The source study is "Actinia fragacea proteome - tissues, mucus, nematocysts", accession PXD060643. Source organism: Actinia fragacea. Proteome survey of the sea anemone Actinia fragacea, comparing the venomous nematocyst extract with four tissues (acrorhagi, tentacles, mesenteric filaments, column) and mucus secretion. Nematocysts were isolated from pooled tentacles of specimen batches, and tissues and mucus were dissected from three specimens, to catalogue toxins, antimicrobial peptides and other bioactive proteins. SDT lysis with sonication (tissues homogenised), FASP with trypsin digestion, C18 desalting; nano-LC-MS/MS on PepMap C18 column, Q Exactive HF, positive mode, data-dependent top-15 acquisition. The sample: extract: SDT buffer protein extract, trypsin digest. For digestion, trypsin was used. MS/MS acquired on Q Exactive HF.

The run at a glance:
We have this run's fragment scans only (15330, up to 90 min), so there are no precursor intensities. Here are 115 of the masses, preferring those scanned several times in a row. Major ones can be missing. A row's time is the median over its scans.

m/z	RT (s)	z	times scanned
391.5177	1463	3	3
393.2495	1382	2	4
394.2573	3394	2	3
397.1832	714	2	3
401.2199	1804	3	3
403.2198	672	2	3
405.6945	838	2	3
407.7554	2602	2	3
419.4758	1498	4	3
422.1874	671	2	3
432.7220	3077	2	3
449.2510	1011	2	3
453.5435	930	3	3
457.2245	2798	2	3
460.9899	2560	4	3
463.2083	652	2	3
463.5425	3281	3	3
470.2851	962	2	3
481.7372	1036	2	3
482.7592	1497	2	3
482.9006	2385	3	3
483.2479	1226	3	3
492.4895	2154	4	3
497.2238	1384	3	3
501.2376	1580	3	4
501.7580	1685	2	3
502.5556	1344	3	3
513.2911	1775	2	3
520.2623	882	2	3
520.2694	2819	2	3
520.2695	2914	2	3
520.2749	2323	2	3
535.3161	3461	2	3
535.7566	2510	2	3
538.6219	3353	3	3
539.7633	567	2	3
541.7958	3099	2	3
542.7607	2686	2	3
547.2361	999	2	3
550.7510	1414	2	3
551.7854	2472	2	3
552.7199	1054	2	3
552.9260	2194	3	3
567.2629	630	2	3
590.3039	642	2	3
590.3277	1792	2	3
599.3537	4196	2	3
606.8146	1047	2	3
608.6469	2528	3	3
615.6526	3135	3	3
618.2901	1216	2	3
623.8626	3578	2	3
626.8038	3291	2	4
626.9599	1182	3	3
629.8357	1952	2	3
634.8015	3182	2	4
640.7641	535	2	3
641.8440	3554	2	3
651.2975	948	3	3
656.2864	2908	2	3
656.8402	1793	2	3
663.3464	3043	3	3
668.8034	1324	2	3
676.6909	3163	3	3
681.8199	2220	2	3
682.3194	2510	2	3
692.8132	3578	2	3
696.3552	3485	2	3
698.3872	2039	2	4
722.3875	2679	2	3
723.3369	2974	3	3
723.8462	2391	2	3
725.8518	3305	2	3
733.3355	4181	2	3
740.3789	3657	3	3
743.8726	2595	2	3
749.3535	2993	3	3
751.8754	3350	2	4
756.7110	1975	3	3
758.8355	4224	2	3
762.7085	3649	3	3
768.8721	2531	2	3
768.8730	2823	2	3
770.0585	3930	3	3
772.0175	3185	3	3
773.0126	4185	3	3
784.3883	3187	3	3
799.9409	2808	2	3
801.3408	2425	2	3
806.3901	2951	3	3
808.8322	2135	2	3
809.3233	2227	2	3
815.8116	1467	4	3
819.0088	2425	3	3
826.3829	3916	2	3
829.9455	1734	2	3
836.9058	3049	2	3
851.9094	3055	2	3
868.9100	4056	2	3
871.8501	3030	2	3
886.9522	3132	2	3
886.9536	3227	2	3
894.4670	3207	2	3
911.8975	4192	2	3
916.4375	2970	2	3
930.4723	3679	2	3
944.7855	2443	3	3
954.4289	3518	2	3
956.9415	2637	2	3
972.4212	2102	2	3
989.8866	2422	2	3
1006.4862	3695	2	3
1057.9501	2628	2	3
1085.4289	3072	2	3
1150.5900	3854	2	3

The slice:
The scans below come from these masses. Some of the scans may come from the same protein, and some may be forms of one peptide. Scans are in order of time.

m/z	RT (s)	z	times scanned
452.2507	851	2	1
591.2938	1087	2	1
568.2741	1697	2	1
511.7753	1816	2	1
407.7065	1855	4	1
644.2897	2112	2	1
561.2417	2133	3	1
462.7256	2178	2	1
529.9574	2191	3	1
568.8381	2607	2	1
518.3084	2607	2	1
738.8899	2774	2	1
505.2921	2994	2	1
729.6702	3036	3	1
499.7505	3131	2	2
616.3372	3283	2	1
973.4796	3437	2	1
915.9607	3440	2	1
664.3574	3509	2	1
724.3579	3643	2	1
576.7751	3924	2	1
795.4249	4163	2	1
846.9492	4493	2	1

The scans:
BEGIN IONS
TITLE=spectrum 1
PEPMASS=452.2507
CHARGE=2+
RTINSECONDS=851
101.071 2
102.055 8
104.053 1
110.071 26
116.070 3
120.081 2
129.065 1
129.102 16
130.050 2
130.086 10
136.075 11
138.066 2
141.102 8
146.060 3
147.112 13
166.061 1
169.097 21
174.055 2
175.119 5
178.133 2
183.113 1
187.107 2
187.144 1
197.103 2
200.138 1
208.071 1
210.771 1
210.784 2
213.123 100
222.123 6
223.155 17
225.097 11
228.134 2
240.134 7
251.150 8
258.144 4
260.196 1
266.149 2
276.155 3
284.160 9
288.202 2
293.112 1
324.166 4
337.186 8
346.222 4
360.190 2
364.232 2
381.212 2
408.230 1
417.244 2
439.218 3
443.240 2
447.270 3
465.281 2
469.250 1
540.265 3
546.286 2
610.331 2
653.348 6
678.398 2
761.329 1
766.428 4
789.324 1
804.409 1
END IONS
Fragment annotation: {"147.112": "y1", "276.155": "y2", "439.218": "y3", "540.265": "y4", "653.348": "y5", "766.428": "y6", "251.150": "b2", "364.232": "b3", "465.281": "b4", "129.102": "y1-H2O", "130.086": "y1-NH3", "258.144": "y2-H2O", "346.222": "b3-H2O", "447.270": "b4-H2O", "610.331": "b5-H2O", "223.155": "a2", "443.240": "precursor-H2O 2+", "102.055": "Imm-E", "110.071": "Imm-H", "136.075": "Imm-Y"}
Proposed peptide: HILTYEK
ID confidence: 99%
From: Spectrin beta chain (LOC116290061, A0A6P8HCV3, Actinia tenebrosa)

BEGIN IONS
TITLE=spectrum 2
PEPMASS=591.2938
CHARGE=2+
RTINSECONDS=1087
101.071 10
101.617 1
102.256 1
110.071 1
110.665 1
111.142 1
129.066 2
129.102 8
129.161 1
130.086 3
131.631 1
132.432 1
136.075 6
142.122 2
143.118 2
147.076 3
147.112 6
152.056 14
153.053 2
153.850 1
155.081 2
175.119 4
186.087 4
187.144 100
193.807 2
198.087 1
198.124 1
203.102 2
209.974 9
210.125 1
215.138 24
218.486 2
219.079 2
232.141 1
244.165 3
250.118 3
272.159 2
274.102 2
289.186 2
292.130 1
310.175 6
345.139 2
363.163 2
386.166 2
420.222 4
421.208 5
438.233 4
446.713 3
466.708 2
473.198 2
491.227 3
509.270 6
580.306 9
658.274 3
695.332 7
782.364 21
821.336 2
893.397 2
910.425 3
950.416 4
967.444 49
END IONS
Fragment annotation: {"147.112": "y1", "310.175": "y2", "438.233": "y3", "509.270": "y4", "580.306": "y5", "695.332": "y6", "782.364": "y7", "910.425": "y8", "967.444": "y9", "215.138": "b2", "272.159": "b3", "129.102": "y1-H2O", "130.086": "y1-NH3", "420.222": "y3-H2O", "421.208": "y3-NH3", "893.397": "y8-NH3", "446.713": "y8-H2O 2+", "950.416": "y9-NH3", "187.144": "a2", "244.165": "a3", "186.087": "int(GQ)", "274.102": "int(SDA)", "292.130": "int(QY)", "345.139": "int(SDAA)", "363.163": "int(AQY)", "386.166": "int(DAAQ)", "101.071": "Imm-Q", "136.075": "Imm-Y"}
Proposed peptide: TLGQSDAAQYK
ID confidence: 99%
From: Fasciclin-2-like isoform X1 (LOC116302270, A0A6P8ILU3, Actinia tenebrosa)

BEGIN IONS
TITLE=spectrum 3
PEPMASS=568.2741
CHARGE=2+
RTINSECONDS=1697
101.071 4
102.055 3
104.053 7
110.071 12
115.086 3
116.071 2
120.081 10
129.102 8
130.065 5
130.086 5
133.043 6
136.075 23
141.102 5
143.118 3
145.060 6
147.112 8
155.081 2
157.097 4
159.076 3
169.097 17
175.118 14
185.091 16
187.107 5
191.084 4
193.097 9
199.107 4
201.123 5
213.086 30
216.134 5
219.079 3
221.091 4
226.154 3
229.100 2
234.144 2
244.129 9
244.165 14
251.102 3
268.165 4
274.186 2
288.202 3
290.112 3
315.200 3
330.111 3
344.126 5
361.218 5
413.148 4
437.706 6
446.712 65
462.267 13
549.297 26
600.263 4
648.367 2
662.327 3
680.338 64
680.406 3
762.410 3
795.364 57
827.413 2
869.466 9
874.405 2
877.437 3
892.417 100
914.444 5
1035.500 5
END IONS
Fragment annotation: {"175.118": "y1", "274.186": "y2", "361.218": "y3", "462.267": "y4", "549.297": "y5", "680.338": "y6", "795.364": "y7", "892.417": "y8", "446.712": "y8 2+", "145.060": "b2", "244.129": "b3", "662.327": "y6-H2O", "874.405": "y8-H2O", "437.706": "y8-H2O 2+", "216.134": "a3", "129.102": "int(GV-CO)", "157.097": "int(GV)", "169.097": "int(SV-H2O)", "185.091": "int(PD-CO)", "187.107": "int(SV)", "191.084": "int(MS-CO)", "213.086": "int(PD)", "219.079": "int(MS)", "344.126": "int(PDM)", "104.053": "Imm-M"}
Proposed peptide: SGVPDMSTSVR
ID confidence: 99%
From: Uncharacterized protein LOC116299336 (LOC116299336, A0A6P8I9C2, Actinia tenebrosa)

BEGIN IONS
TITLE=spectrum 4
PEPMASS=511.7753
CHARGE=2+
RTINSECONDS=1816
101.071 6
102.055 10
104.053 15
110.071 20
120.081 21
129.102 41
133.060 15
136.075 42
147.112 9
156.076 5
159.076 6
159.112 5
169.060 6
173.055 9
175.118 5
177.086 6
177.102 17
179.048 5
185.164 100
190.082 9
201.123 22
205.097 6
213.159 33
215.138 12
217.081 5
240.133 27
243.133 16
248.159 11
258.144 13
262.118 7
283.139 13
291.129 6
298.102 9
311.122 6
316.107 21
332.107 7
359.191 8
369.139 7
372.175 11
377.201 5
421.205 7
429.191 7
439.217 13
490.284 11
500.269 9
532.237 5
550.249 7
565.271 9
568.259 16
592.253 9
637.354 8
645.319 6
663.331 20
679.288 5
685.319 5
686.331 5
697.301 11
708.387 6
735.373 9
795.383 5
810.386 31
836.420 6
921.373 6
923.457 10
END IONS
Fragment annotation: {"311.122": "y2", "439.217": "y3", "568.259": "y4", "697.301": "y5", "810.386": "y6", "213.159": "b2", "421.205": "y3-H2O", "550.249": "y4-H2O", "679.288": "y5-H2O", "185.164": "a2", "372.175": "int(LEE)", "500.269": "int(LEEK)", "102.055": "Imm-E", "136.075": "Imm-Y"}
Proposed peptide: VILEEKYE
ID confidence: 99%
From: Spectrin beta chain (LOC116290061, A0A6P8HCV3, Actinia tenebrosa)

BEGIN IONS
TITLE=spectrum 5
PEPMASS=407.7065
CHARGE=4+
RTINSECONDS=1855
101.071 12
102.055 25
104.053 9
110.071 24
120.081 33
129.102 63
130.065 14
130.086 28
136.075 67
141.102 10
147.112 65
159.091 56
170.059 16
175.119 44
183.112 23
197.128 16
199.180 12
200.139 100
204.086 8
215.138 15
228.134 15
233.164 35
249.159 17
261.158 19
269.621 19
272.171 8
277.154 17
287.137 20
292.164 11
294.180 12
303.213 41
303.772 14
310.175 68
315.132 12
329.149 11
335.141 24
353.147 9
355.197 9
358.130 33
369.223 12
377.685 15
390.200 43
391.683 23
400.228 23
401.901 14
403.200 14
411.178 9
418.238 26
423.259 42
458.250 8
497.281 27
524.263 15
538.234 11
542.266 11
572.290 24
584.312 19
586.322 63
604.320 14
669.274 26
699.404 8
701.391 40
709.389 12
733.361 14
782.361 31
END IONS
Fragment annotation: {"175.119": "y1", "303.213": "y2", "418.238": "y3", "604.320": "y4", "733.361": "y5", "538.234": "b4", "269.621": "b4 2+", "669.274": "b5", "335.141": "b5 2+", "782.361": "b6", "391.683": "b6 2+", "400.228": "y3-H2O", "403.200": "precursor-H2O 4+", "102.055": "Imm-E", "104.053": "Imm-M", "110.071": "Imm-H", "159.091": "Imm-W"}
Proposed peptide: HRDEMLLEWDKR
ID confidence: 99%
From: Spectrin beta chain (LOC116290061, A0A6P8HCV3, Actinia tenebrosa)

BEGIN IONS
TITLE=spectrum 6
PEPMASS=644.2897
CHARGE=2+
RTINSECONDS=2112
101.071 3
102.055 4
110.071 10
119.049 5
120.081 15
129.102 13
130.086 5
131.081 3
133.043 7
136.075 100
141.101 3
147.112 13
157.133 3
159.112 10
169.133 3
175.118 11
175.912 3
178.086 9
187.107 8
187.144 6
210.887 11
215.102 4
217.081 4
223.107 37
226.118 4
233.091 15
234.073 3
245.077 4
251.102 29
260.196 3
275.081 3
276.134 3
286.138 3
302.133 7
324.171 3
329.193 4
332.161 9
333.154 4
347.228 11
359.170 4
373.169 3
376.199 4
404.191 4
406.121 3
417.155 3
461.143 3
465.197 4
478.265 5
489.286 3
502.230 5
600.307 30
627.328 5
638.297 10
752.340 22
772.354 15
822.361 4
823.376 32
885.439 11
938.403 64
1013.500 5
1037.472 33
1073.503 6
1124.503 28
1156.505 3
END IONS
Fragment annotation: {"147.112": "y1", "260.196": "y2", "347.228": "y3", "478.265": "y4", "638.297": "y5", "752.340": "y6", "823.376": "y7", "938.403": "y8", "1037.472": "y9", "1124.503": "y10", "251.102": "b2", "465.197": "b4", "129.102": "y1-H2O", "130.086": "y1-NH3", "233.091": "b2-H2O", "332.161": "b3-H2O", "223.107": "a2", "159.112": "int(SV-CO)", "187.107": "int(SV)", "215.102": "int(VD)", "275.081": "int(NC[Carbamidomethyl])", "286.138": "int(VDA)", "302.133": "int(SVD)", "373.169": "int(SVDA)", "406.121": "int(NC[Carbamidomethyl]M)", "461.143": "int(DANC[Carbamidomethyl])", "133.043": "Imm-C(cam)", "136.075": "Imm-Y"}
Proposed peptide: YSVDANC[Carbamidomethyl]MSIK
ID confidence: 99%
From: Fasciclin-2-like isoform X1 (LOC116302270, A0A6P8ILU3, Actinia tenebrosa)

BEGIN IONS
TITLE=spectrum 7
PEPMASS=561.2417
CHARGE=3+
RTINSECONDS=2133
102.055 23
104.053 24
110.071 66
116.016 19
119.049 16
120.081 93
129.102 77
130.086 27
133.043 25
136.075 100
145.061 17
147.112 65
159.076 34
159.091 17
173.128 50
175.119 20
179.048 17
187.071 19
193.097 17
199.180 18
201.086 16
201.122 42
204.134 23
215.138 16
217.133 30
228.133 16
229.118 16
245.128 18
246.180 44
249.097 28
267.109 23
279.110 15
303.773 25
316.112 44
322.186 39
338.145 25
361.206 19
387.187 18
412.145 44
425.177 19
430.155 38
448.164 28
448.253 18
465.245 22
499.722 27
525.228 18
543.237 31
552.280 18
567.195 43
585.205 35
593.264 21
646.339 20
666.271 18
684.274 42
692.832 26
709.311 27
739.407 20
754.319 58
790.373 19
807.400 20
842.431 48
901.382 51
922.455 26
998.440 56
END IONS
Fragment annotation: none made
Proposed peptide: none found

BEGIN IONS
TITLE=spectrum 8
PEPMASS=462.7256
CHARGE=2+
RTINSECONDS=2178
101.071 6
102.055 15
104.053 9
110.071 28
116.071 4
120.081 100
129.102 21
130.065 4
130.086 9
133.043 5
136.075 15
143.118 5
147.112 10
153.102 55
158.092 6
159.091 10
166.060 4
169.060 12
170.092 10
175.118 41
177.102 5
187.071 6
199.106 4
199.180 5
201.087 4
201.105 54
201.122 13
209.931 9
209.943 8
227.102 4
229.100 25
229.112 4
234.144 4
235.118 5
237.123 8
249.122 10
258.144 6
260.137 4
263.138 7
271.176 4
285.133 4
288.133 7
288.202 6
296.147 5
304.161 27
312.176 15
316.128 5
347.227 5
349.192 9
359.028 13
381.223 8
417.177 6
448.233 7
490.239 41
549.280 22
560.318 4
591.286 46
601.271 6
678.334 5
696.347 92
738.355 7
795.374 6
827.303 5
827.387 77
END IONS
Fragment annotation: {"175.118": "y1", "288.202": "y2", "448.233": "y3", "549.280": "y4", "696.347": "y5", "827.387": "y6", "229.100": "b2", "158.092": "y1-NH3", "271.176": "y2-NH3", "678.334": "y5-H2O", "201.105": "a2", "249.122": "int(FT)", "104.053": "Imm-M", "120.081": "Imm-F", "133.043": "Imm-C(cam)"}
Proposed peptide: PMFTC[Carbamidomethyl]LR
ID confidence: 99%
From: Uncharacterized protein LOC116299336 (LOC116299336, A0A6P8I9C2, Actinia tenebrosa)

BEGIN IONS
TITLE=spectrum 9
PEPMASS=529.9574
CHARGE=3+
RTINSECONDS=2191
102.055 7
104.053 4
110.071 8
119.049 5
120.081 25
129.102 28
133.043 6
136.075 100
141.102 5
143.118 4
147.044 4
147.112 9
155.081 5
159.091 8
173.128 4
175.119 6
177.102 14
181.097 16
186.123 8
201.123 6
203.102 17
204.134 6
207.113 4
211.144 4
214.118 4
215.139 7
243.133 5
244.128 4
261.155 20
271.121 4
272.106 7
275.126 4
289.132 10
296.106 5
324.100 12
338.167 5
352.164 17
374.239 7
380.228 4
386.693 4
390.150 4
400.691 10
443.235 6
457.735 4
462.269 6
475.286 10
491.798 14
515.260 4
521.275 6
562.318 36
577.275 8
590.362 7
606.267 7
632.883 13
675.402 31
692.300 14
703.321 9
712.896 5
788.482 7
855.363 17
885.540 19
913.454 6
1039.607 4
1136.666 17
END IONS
Fragment annotation: {"147.112": "y1", "204.134": "y2", "261.155": "y3", "374.239": "y4", "475.286": "y5", "562.318": "y6", "675.402": "y7", "788.482": "y8", "885.540": "y9", "491.798": "y10 2+", "1039.607": "y11", "1136.666": "y12", "632.883": "y13 2+", "712.896": "y14 2+", "324.100": "b2", "275.126": "b4 2+", "606.267": "b5", "703.321": "b6", "352.164": "b6 2+", "400.691": "b7 2+", "913.454": "b8", "129.102": "y1-H2O", "186.123": "y2-H2O", "244.128": "y3-NH3", "296.106": "a2", "155.081": "int(PG)", "173.128": "int(IS-CO)", "201.123": "int(IS)", "211.144": "int(PL)", "215.139": "int(TI)", "289.132": "int(C[Carbamidomethyl]K)", "380.228": "int(KPGP)", "462.269": "int(PGPPL)", "133.043": "Imm-C(cam)", "136.075": "Imm-Y"}
Proposed peptide: YC[Carbamidomethyl]KPGPPLISTIGGK
ID confidence: 99%
From: Fasciclin-2-like isoform X1 (LOC116302270, A0A6P8ILU3, Actinia tenebrosa)

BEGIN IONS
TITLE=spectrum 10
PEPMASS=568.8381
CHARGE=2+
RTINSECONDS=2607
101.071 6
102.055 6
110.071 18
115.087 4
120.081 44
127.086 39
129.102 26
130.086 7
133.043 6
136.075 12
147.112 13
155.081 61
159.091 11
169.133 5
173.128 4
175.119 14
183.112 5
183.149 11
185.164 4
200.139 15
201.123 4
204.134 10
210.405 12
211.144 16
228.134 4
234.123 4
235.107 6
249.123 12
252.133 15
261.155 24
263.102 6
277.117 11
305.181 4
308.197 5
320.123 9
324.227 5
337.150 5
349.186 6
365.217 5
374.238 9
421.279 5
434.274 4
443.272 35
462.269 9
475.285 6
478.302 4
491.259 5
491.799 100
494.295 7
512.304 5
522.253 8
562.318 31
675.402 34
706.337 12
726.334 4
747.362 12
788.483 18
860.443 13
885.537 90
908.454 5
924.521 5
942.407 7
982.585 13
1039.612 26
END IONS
Against scan 9, the neutral mass is about 451.19 Da lighter. Shared peaks include scan 9's y4, y5, y6, y7, y8, y9, y10 2+ and y11. Moved by the same mass: that scan's b5 to 155.081 (b2 here), b6 to 252.133 (b3 here), b8 to 462.269 (b5 here).
Fragment annotation: {"147.112": "y1", "204.134": "y2", "261.155": "y3", "374.238": "y4", "475.285": "y5", "562.318": "y6", "675.402": "y7", "788.483": "y8", "885.537": "y9", "443.272": "y9 2+", "982.585": "y10", "491.799": "y10 2+", "1039.612": "y11", "155.081": "b2", "252.133": "b3", "349.186": "b4", "462.269": "b5", "129.102": "y1-H2O", "130.086": "y1-NH3", "234.123": "b3-H2O", "127.086": "a2", "434.274": "a5", "173.128": "int(IS-CO)", "183.112": "int(IS-H2O)", "183.149": "int(PL-CO)", "201.123": "int(IS)", "211.144": "int(PL)", "228.134": "int(IGG)", "308.197": "int(PPL)", "324.227": "int(PLI)", "365.217": "int(GPPL)", "421.279": "int(PPLI)", "512.304": "int(PLIST)"}
Proposed peptide: PGPPLISTIGGK
ID confidence: 99%
From: Fasciclin-2-like isoform X1 (LOC116302270, A0A6P8ILU3, Actinia tenebrosa)

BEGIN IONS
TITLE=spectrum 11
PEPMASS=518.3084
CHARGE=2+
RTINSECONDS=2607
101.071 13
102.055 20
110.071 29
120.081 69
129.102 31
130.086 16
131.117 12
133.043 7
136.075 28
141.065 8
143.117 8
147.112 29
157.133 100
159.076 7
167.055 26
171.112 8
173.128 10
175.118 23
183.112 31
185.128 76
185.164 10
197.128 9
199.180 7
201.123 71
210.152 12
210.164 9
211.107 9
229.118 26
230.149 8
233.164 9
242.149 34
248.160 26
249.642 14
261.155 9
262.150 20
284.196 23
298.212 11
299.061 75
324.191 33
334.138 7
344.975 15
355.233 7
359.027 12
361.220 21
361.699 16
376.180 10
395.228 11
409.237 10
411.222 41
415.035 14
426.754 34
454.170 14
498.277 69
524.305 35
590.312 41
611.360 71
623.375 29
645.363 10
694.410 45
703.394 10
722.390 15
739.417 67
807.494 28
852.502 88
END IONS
Fragment annotation: {"147.112": "y1", "248.160": "y2", "411.222": "y3", "524.305": "y4", "623.375": "y5", "694.410": "y6", "807.494": "y7", "229.118": "b2", "129.102": "y1-H2O", "130.086": "y1-NH3", "230.149": "y2-H2O", "211.107": "b2-H2O", "324.191": "b3-H2O", "395.228": "b4-H2O", "102.055": "a1", "201.123": "a2", "284.196": "int(VLA)", "136.075": "Imm-Y"}
Proposed peptide: EVLAVIYTK
ID confidence: 99%
From: Spectrin beta chain (LOC116290061, A0A6P8HCV3, Actinia tenebrosa)

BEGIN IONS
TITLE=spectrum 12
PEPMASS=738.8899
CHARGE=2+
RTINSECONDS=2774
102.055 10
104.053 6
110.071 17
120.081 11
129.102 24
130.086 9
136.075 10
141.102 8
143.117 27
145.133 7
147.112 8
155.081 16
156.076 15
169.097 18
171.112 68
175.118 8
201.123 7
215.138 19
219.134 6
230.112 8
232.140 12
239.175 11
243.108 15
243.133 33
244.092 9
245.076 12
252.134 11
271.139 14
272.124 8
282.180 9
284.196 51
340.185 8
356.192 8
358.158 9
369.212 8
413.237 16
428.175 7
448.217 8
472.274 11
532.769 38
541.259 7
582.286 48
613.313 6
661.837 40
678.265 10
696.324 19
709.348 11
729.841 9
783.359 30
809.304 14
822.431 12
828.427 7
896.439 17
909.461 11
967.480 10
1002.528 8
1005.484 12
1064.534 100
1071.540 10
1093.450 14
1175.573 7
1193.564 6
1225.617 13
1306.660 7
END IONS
Fragment annotation: {"156.076": "y1", "243.108": "y2", "356.192": "y3", "582.286": "y5", "696.324": "y6", "783.359": "y7", "896.439": "y8", "967.480": "y9", "1064.534": "y10", "532.769": "y10 2+", "1193.564": "y11", "1306.660": "y12", "171.112": "b2", "284.196": "b3", "413.237": "b4", "1175.573": "y11-H2O", "143.117": "a2", "141.102": "int(PA-CO)", "169.097": "int(PA)", "201.123": "int(LS)", "215.138": "int(LE-CO)", "243.133": "int(LE)", "282.180": "int(PAL)", "340.185": "int(LEP)", "369.212": "int(PALS)", "428.175": "int(SNPE)", "102.055": "Imm-E", "110.071": "Imm-H"}
Proposed peptide: AVLEPALSNPEISH
ID confidence: 99%
From: Xaa-Pro dipeptidase (LOC116293104, A0A6P8HKP6, Actinia tenebrosa)

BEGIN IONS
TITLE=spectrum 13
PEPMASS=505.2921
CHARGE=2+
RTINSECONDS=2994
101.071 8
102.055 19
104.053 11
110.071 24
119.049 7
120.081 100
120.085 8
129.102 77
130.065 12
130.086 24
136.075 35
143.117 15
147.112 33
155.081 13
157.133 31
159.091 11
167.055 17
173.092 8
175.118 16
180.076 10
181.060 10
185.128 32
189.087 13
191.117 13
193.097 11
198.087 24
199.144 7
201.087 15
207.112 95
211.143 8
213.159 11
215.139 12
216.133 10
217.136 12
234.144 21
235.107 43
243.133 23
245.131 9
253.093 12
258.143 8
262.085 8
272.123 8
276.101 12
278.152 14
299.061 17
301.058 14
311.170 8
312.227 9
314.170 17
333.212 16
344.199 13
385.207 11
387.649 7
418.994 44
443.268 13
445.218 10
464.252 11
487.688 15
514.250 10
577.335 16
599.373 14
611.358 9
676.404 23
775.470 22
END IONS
Fragment annotation: {"147.112": "y1", "234.144": "y2", "333.212": "y3", "464.252": "y4", "577.335": "y5", "676.404": "y6", "775.470": "y7", "235.107": "b2", "129.102": "y1-H2O", "130.086": "y1-NH3", "216.133": "y2-H2O", "207.112": "a2", "312.227": "int(VVI)", "344.199": "int(VIM)", "443.268": "int(VVIM)", "104.053": "Imm-M", "120.081": "Imm-F"}
Proposed peptide: SFVVIMVSK
ID confidence: 99%
From: UV excision repair protein RAD23 (LOC116298505, A0A6P8I2V1, Actinia tenebrosa)

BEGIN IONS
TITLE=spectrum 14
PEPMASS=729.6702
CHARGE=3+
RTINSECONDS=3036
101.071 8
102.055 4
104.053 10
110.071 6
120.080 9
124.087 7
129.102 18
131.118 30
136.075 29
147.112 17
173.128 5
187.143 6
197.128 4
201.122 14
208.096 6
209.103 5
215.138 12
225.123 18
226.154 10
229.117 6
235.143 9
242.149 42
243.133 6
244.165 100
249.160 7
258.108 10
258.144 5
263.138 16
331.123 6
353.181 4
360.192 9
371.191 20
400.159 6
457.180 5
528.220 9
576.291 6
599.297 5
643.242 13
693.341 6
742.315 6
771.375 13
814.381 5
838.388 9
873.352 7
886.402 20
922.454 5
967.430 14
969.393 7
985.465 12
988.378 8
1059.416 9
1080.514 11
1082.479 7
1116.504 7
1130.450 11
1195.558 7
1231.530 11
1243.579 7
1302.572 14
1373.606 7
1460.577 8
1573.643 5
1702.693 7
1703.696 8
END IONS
Fragment annotation: {"147.112": "y1", "244.165": "y2", "771.375": "y7", "886.402": "y8", "985.465": "y9", "1116.504": "y10", "1231.530": "y11", "1302.572": "y12", "1373.606": "y13", "242.149": "b2", "371.191": "b3", "599.297": "b5", "814.381": "b7", "129.102": "y1-H2O", "226.154": "y2-H2O", "225.123": "b2-NH3", "353.181": "b3-H2O", "201.122": "int(LD-CO)", "215.138": "int(EL-CO)", "229.117": "int(LD)", "243.133": "int(EL)", "258.108": "int(QE)", "331.123": "int(DSQ)", "400.159": "int(HFD)", "457.180": "int(GHFD)", "101.071": "Imm-Q", "102.055": "Imm-E", "104.053": "Imm-M", "110.071": "Imm-H", "120.080": "Imm-F"}
Proposed peptide: LQELDSQAADMVDAGHFDPK
ID confidence: 99%
From: Spectrin beta chain (LOC116290061, A0A6P8HCV3, Actinia tenebrosa)

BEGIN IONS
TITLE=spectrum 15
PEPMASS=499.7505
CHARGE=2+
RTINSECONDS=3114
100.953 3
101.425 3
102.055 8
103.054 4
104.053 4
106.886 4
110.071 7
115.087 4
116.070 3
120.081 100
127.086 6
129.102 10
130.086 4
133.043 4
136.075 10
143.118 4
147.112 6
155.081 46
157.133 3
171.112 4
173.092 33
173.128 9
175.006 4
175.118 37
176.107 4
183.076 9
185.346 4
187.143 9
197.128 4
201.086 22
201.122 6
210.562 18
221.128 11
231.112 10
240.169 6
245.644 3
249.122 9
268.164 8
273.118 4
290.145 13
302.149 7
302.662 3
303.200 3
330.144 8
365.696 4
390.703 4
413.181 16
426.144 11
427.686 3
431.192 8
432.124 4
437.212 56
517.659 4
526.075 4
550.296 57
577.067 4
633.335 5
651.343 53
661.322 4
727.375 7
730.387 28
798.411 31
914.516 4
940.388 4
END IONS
Fragment annotation: {"175.118": "y1", "290.145": "y2", "437.212": "y3", "550.296": "y4", "651.343": "y5", "798.411": "y6", "201.086": "b2", "273.118": "y2-NH3", "633.335": "y5-H2O", "390.703": "y6-H2O 2+", "183.076": "b2-H2O", "330.144": "b3-H2O", "431.192": "b4-H2O", "102.055": "a1", "173.092": "a2", "221.128": "int(FT-CO)", "231.112": "int(FT-H2O)", "249.122": "int(FT)", "120.081": "Imm-F"}
Proposed peptide: EAFTLFDR
ID confidence: 99%
From: Myosin-2 essential light chain-like (LOC116297489, A0A6P8I212, Actinia tenebrosa)

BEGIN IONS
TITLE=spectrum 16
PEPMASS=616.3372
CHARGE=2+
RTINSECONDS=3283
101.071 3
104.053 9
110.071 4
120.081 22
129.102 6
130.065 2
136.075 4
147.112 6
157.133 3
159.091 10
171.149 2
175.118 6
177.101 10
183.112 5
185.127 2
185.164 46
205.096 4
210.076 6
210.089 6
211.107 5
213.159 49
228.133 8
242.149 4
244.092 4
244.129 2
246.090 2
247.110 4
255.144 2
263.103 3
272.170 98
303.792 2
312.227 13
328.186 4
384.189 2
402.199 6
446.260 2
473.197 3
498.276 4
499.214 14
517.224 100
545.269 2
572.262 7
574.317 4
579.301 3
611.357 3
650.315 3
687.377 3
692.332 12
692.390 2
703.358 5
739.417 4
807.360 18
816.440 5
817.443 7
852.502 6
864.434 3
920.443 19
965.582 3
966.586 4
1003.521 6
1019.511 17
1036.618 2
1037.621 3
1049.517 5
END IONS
Fragment annotation: {"175.118": "y1", "272.170": "y2", "545.269": "y5", "692.332": "y6", "807.360": "y7", "920.443": "y8", "1019.511": "y9", "213.159": "b2", "312.227": "b3", "255.144": "y2-NH3", "185.164": "a2", "263.103": "int(DF)", "328.186": "int(VID)", "120.081": "Imm-F"}
Proposed peptide: LVVIDFASDPR
ID confidence: 99%
From: Fasciclin-2-like isoform X1 (LOC116302270, A0A6P8ILU3, Actinia tenebrosa)

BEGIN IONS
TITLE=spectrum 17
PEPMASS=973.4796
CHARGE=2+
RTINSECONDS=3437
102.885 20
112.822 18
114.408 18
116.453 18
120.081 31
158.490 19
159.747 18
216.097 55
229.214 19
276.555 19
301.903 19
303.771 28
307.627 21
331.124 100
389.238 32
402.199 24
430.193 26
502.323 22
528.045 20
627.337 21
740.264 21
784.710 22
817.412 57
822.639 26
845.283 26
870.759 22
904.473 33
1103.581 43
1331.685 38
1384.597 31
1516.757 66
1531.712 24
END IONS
Fragment annotation: {"389.238": "y3", "502.323": "y4", "904.473": "y7", "1103.581": "y9", "1331.685": "y11", "1516.757": "y13", "216.097": "b2", "331.124": "b3", "430.193": "b4", "402.199": "a4"}
Proposed peptide: SQDVGQDLAQC[Carbamidomethyl]ELLIEK
ID confidence: 99%
From: Spectrin beta chain (LOC116290061, A0A6P8HCV3, Actinia tenebrosa)

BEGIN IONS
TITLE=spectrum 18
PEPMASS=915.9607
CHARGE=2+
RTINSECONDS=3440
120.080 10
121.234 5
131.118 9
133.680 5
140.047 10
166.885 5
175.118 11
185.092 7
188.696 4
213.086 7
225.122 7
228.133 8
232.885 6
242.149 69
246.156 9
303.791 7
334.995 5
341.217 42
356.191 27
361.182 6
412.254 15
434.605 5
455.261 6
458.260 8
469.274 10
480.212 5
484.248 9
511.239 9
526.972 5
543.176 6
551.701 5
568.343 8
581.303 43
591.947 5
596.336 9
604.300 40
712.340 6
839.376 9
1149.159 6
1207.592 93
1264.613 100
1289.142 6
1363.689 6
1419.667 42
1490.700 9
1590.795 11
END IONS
Fragment annotation: {"175.118": "y1", "484.248": "y4", "581.303": "y5", "712.340": "y6", "1207.592": "y11", "604.300": "y11 2+", "1419.667": "y13", "1490.700": "y14", "242.149": "b2", "341.217": "b3", "412.254": "b4", "225.122": "b2-NH3", "185.092": "int(PD-CO)", "213.086": "int(PD)", "228.133": "int(QV)"}
Proposed peptide: IQVAPDPPMGIMPPPDR
ID confidence: 90%
From: Far upstream element-binding protein 3-like isoform X1 (LOC116290080, A0A6P8H924, Actinia tenebrosa)

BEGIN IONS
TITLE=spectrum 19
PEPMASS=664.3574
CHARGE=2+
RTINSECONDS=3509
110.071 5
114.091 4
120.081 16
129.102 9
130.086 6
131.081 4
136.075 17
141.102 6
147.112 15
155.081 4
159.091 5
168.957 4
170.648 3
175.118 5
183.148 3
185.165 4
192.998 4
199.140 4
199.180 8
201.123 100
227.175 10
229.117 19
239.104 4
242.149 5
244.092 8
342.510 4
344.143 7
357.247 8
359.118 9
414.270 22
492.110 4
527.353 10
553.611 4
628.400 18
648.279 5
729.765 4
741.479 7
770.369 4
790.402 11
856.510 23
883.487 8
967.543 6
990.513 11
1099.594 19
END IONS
Fragment annotation: {"147.112": "y1", "357.247": "y3", "414.270": "y4", "527.353": "y5", "628.400": "y6", "741.479": "y7", "856.510": "y8", "1099.594": "y10", "229.117": "b2", "344.143": "b3", "129.102": "y1-H2O", "130.086": "y1-NH3", "967.543": "y9-NH3", "201.123": "a2", "155.081": "int(GP)", "244.092": "int(DQ)", "359.118": "int(DQD)"}
Proposed peptide: DIDQDLTLGPIK
ID confidence: 99%
From: ZP domain-containing protein-like (LOC116301744, A0A6P8IIX3, Actinia tenebrosa)

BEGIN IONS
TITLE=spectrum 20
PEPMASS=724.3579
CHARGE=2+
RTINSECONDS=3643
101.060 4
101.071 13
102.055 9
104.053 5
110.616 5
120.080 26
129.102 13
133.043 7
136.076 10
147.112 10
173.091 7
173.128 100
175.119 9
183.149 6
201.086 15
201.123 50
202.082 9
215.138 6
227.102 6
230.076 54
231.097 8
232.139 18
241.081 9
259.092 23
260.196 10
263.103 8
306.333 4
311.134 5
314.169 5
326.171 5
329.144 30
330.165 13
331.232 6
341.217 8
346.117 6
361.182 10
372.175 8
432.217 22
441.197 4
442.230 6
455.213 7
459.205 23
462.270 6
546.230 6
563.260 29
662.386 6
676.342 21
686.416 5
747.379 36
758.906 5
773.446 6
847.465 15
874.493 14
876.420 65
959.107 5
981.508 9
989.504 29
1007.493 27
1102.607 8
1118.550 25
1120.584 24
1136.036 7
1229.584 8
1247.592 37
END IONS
Fragment annotation: {"175.119": "y1", "232.139": "y2", "361.182": "y3", "432.217": "y4", "563.260": "y5", "676.342": "y6", "747.379": "y7", "876.420": "y8", "989.504": "y9", "1118.550": "y10", "1247.592": "y11", "201.123": "b2", "330.165": "b3", "459.205": "b4", "546.230": "y5-NH3", "1229.584": "y11-H2O", "441.197": "b4-H2O", "173.128": "a2", "173.091": "int(EA-CO)", "201.086": "int(EA)", "231.097": "int(EE-CO)", "241.081": "int(EE-H2O)", "259.092": "int(EE)", "314.169": "int(IEA)", "372.175": "int(EEI)", "102.055": "Imm-E", "104.053": "Imm-M"}
Proposed peptide: TVEEIEALMAEGR
ID confidence: 99%
From: Xaa-Pro dipeptidase (LOC116293104, A0A6P8HKP6, Actinia tenebrosa)

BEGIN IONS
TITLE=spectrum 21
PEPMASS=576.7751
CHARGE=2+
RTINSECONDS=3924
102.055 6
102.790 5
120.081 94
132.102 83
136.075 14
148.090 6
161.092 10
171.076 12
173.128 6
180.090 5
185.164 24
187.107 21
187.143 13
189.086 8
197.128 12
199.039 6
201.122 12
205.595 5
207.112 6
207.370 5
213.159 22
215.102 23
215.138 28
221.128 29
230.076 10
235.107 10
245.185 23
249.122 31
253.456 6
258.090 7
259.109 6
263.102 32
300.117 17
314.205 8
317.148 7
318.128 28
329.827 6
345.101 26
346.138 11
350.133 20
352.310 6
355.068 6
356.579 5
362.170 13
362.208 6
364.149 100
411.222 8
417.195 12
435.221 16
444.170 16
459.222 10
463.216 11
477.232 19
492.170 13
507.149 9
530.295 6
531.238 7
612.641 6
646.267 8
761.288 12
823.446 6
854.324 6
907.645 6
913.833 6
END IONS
Fragment annotation: {"132.102": "y1", "245.185": "y2", "189.086": "b2", "318.128": "b3", "417.195": "b4", "531.238": "b5", "646.267": "b6", "761.288": "b7", "171.076": "b2-H2O", "300.117": "b3-H2O", "161.092": "a2", "345.101": "int(NDD)", "444.170": "int(VNDD)", "492.170": "int(NDDF)", "102.055": "Imm-E", "120.081": "Imm-F"}
Proposed peptide: STEVNDDFII
ID confidence: 99%
From: ZP domain-containing protein-like (LOC116301744, A0A6P8IIX3, Actinia tenebrosa)

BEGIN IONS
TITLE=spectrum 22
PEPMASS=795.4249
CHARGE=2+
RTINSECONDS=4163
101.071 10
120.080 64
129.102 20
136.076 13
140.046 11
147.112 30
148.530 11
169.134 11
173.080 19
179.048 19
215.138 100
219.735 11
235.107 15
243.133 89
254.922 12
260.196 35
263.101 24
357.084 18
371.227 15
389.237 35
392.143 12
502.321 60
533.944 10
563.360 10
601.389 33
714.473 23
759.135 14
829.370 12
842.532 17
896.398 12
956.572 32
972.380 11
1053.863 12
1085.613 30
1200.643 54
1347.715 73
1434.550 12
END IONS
Fragment annotation: {"147.112": "y1", "260.196": "y2", "389.237": "y3", "502.321": "y4", "601.389": "y5", "714.473": "y6", "842.532": "y7", "956.572": "y8", "1085.613": "y9", "1200.643": "y10", "1347.715": "y11", "243.133": "b2", "129.102": "y1-H2O", "371.227": "y3-H2O", "215.138": "a2", "235.107": "int(FD-CO)", "263.101": "int(FD)", "392.143": "int(EFD)", "101.071": "Imm-Q", "120.080": "Imm-F"}
Proposed peptide: LEFDENQLVLELK
ID confidence: 99%
From: UV excision repair protein RAD23 (LOC116298505, A0A6P8I2V1, Actinia tenebrosa)

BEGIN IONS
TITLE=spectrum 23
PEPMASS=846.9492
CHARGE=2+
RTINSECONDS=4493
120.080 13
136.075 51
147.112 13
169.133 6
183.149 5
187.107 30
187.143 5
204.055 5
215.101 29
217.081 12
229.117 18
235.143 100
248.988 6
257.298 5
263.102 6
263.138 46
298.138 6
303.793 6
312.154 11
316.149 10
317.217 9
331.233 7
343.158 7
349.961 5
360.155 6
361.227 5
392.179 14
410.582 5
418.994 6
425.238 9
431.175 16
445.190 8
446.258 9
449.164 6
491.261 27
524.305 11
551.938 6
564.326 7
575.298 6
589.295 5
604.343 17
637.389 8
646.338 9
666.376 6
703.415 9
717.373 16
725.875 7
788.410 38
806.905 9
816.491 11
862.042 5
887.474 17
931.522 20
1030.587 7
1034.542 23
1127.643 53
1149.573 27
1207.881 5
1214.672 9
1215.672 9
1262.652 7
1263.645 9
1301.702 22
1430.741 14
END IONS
Fragment annotation: none made
Proposed peptide: no peptide assigned

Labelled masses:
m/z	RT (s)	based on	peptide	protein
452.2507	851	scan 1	HILTYEK	Spectrin beta chain (A0A6P8HCV3)
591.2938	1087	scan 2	TLGQSDAAQYK	Fasciclin-2-like isoform X1 (A0A6P8ILU3)
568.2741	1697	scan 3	SGVPDMSTSVR	Uncharacterized protein LOC116299336 (A0A6P8I9C2)
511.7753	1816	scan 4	VILEEKYE	Spectrin beta chain (A0A6P8HCV3)
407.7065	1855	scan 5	HRDEMLLEWDKR	Spectrin beta chain (A0A6P8HCV3)
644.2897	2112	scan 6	YSVDANC[Carbamidomethyl]MSIK	Fasciclin-2-like isoform X1 (A0A6P8ILU3)
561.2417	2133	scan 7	not assigned	-
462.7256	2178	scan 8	PMFTC[Carbamidomethyl]LR	Uncharacterized protein LOC116299336 (A0A6P8I9C2)
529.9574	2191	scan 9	YC[Carbamidomethyl]KPGPPLISTIGGK	Fasciclin-2-like isoform X1 (A0A6P8ILU3)
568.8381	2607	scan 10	PGPPLISTIGGK	Fasciclin-2-like isoform X1 (A0A6P8ILU3)
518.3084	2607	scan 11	EVLAVIYTK	Spectrin beta chain (A0A6P8HCV3)
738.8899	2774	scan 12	AVLEPALSNPEISH	Xaa-Pro dipeptidase (A0A6P8HKP6)
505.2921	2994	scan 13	SFVVIMVSK	UV excision repair protein RAD23 (A0A6P8I2V1)
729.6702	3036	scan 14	LQELDSQAADMVDAGHFDPK	Spectrin beta chain (A0A6P8HCV3)
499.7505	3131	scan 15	EAFTLFDR	Myosin-2 essential light chain-like (A0A6P8I212)
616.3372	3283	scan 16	LVVIDFASDPR	Fasciclin-2-like isoform X1 (A0A6P8ILU3)
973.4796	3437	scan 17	SQDVGQDLAQC[Carbamidomethyl]ELLIEK	Spectrin beta chain (A0A6P8HCV3)
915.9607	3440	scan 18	IQVAPDPPMGIMPPPDR	Far upstream element-binding protein 3-like isoform X1 (A0A6P8H924)
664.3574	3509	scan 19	DIDQDLTLGPIK	ZP domain-containing protein-like (A0A6P8IIX3)
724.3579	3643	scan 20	TVEEIEALMAEGR	Xaa-Pro dipeptidase (A0A6P8HKP6)
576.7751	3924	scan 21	STEVNDDFII	ZP domain-containing protein-like (A0A6P8IIX3)
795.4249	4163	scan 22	LEFDENQLVLELK	UV excision repair protein RAD23 (A0A6P8I2V1)
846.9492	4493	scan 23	not assigned	-

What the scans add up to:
- Scans 1, 4, 5, 11, 14 and 17: 6 peptides of Spectrin beta chain (LOC116290061, A0A6P8HCV3, Actinia tenebrosa). These scans cover residues 1481-1500, 1507-1514, 1768-1784, 1861-1869, 1978-1984 and 2043-2054 of its 2363 residues.
- Scans 2, 6, 9, 10 and 16: 5 peptides of Fasciclin-2-like isoform X1 (LOC116302270, A0A6P8ILU3, Actinia tenebrosa). These scans cover residues 160-170, 269-290 and 590-604 of its 831 residues.
- Scans 3 and 8: 2 peptides of Uncharacterized protein LOC116299336 (LOC116299336, A0A6P8I9C2, Actinia tenebrosa). These scans cover residues 175-185 and 395-401 of its 1321 residues.
- Scans 12 and 20: 2 peptides of Xaa-Pro dipeptidase (LOC116293104, A0A6P8HKP6, Actinia tenebrosa). These scans cover residues 419-432 and 470-482 of its 495 residues.
- Scans 13 and 22: 2 peptides of UV excision repair protein RAD23 (LOC116298505, A0A6P8I2V1, Actinia tenebrosa). These scans cover residues 15-27 and 68-76 of its 397 residues.
- Scans 19 and 21: 2 peptides of ZP domain-containing protein-like (LOC116301744, A0A6P8IIX3, Actinia tenebrosa). These scans cover residues 76-85 and 307-318 of its 379 residues.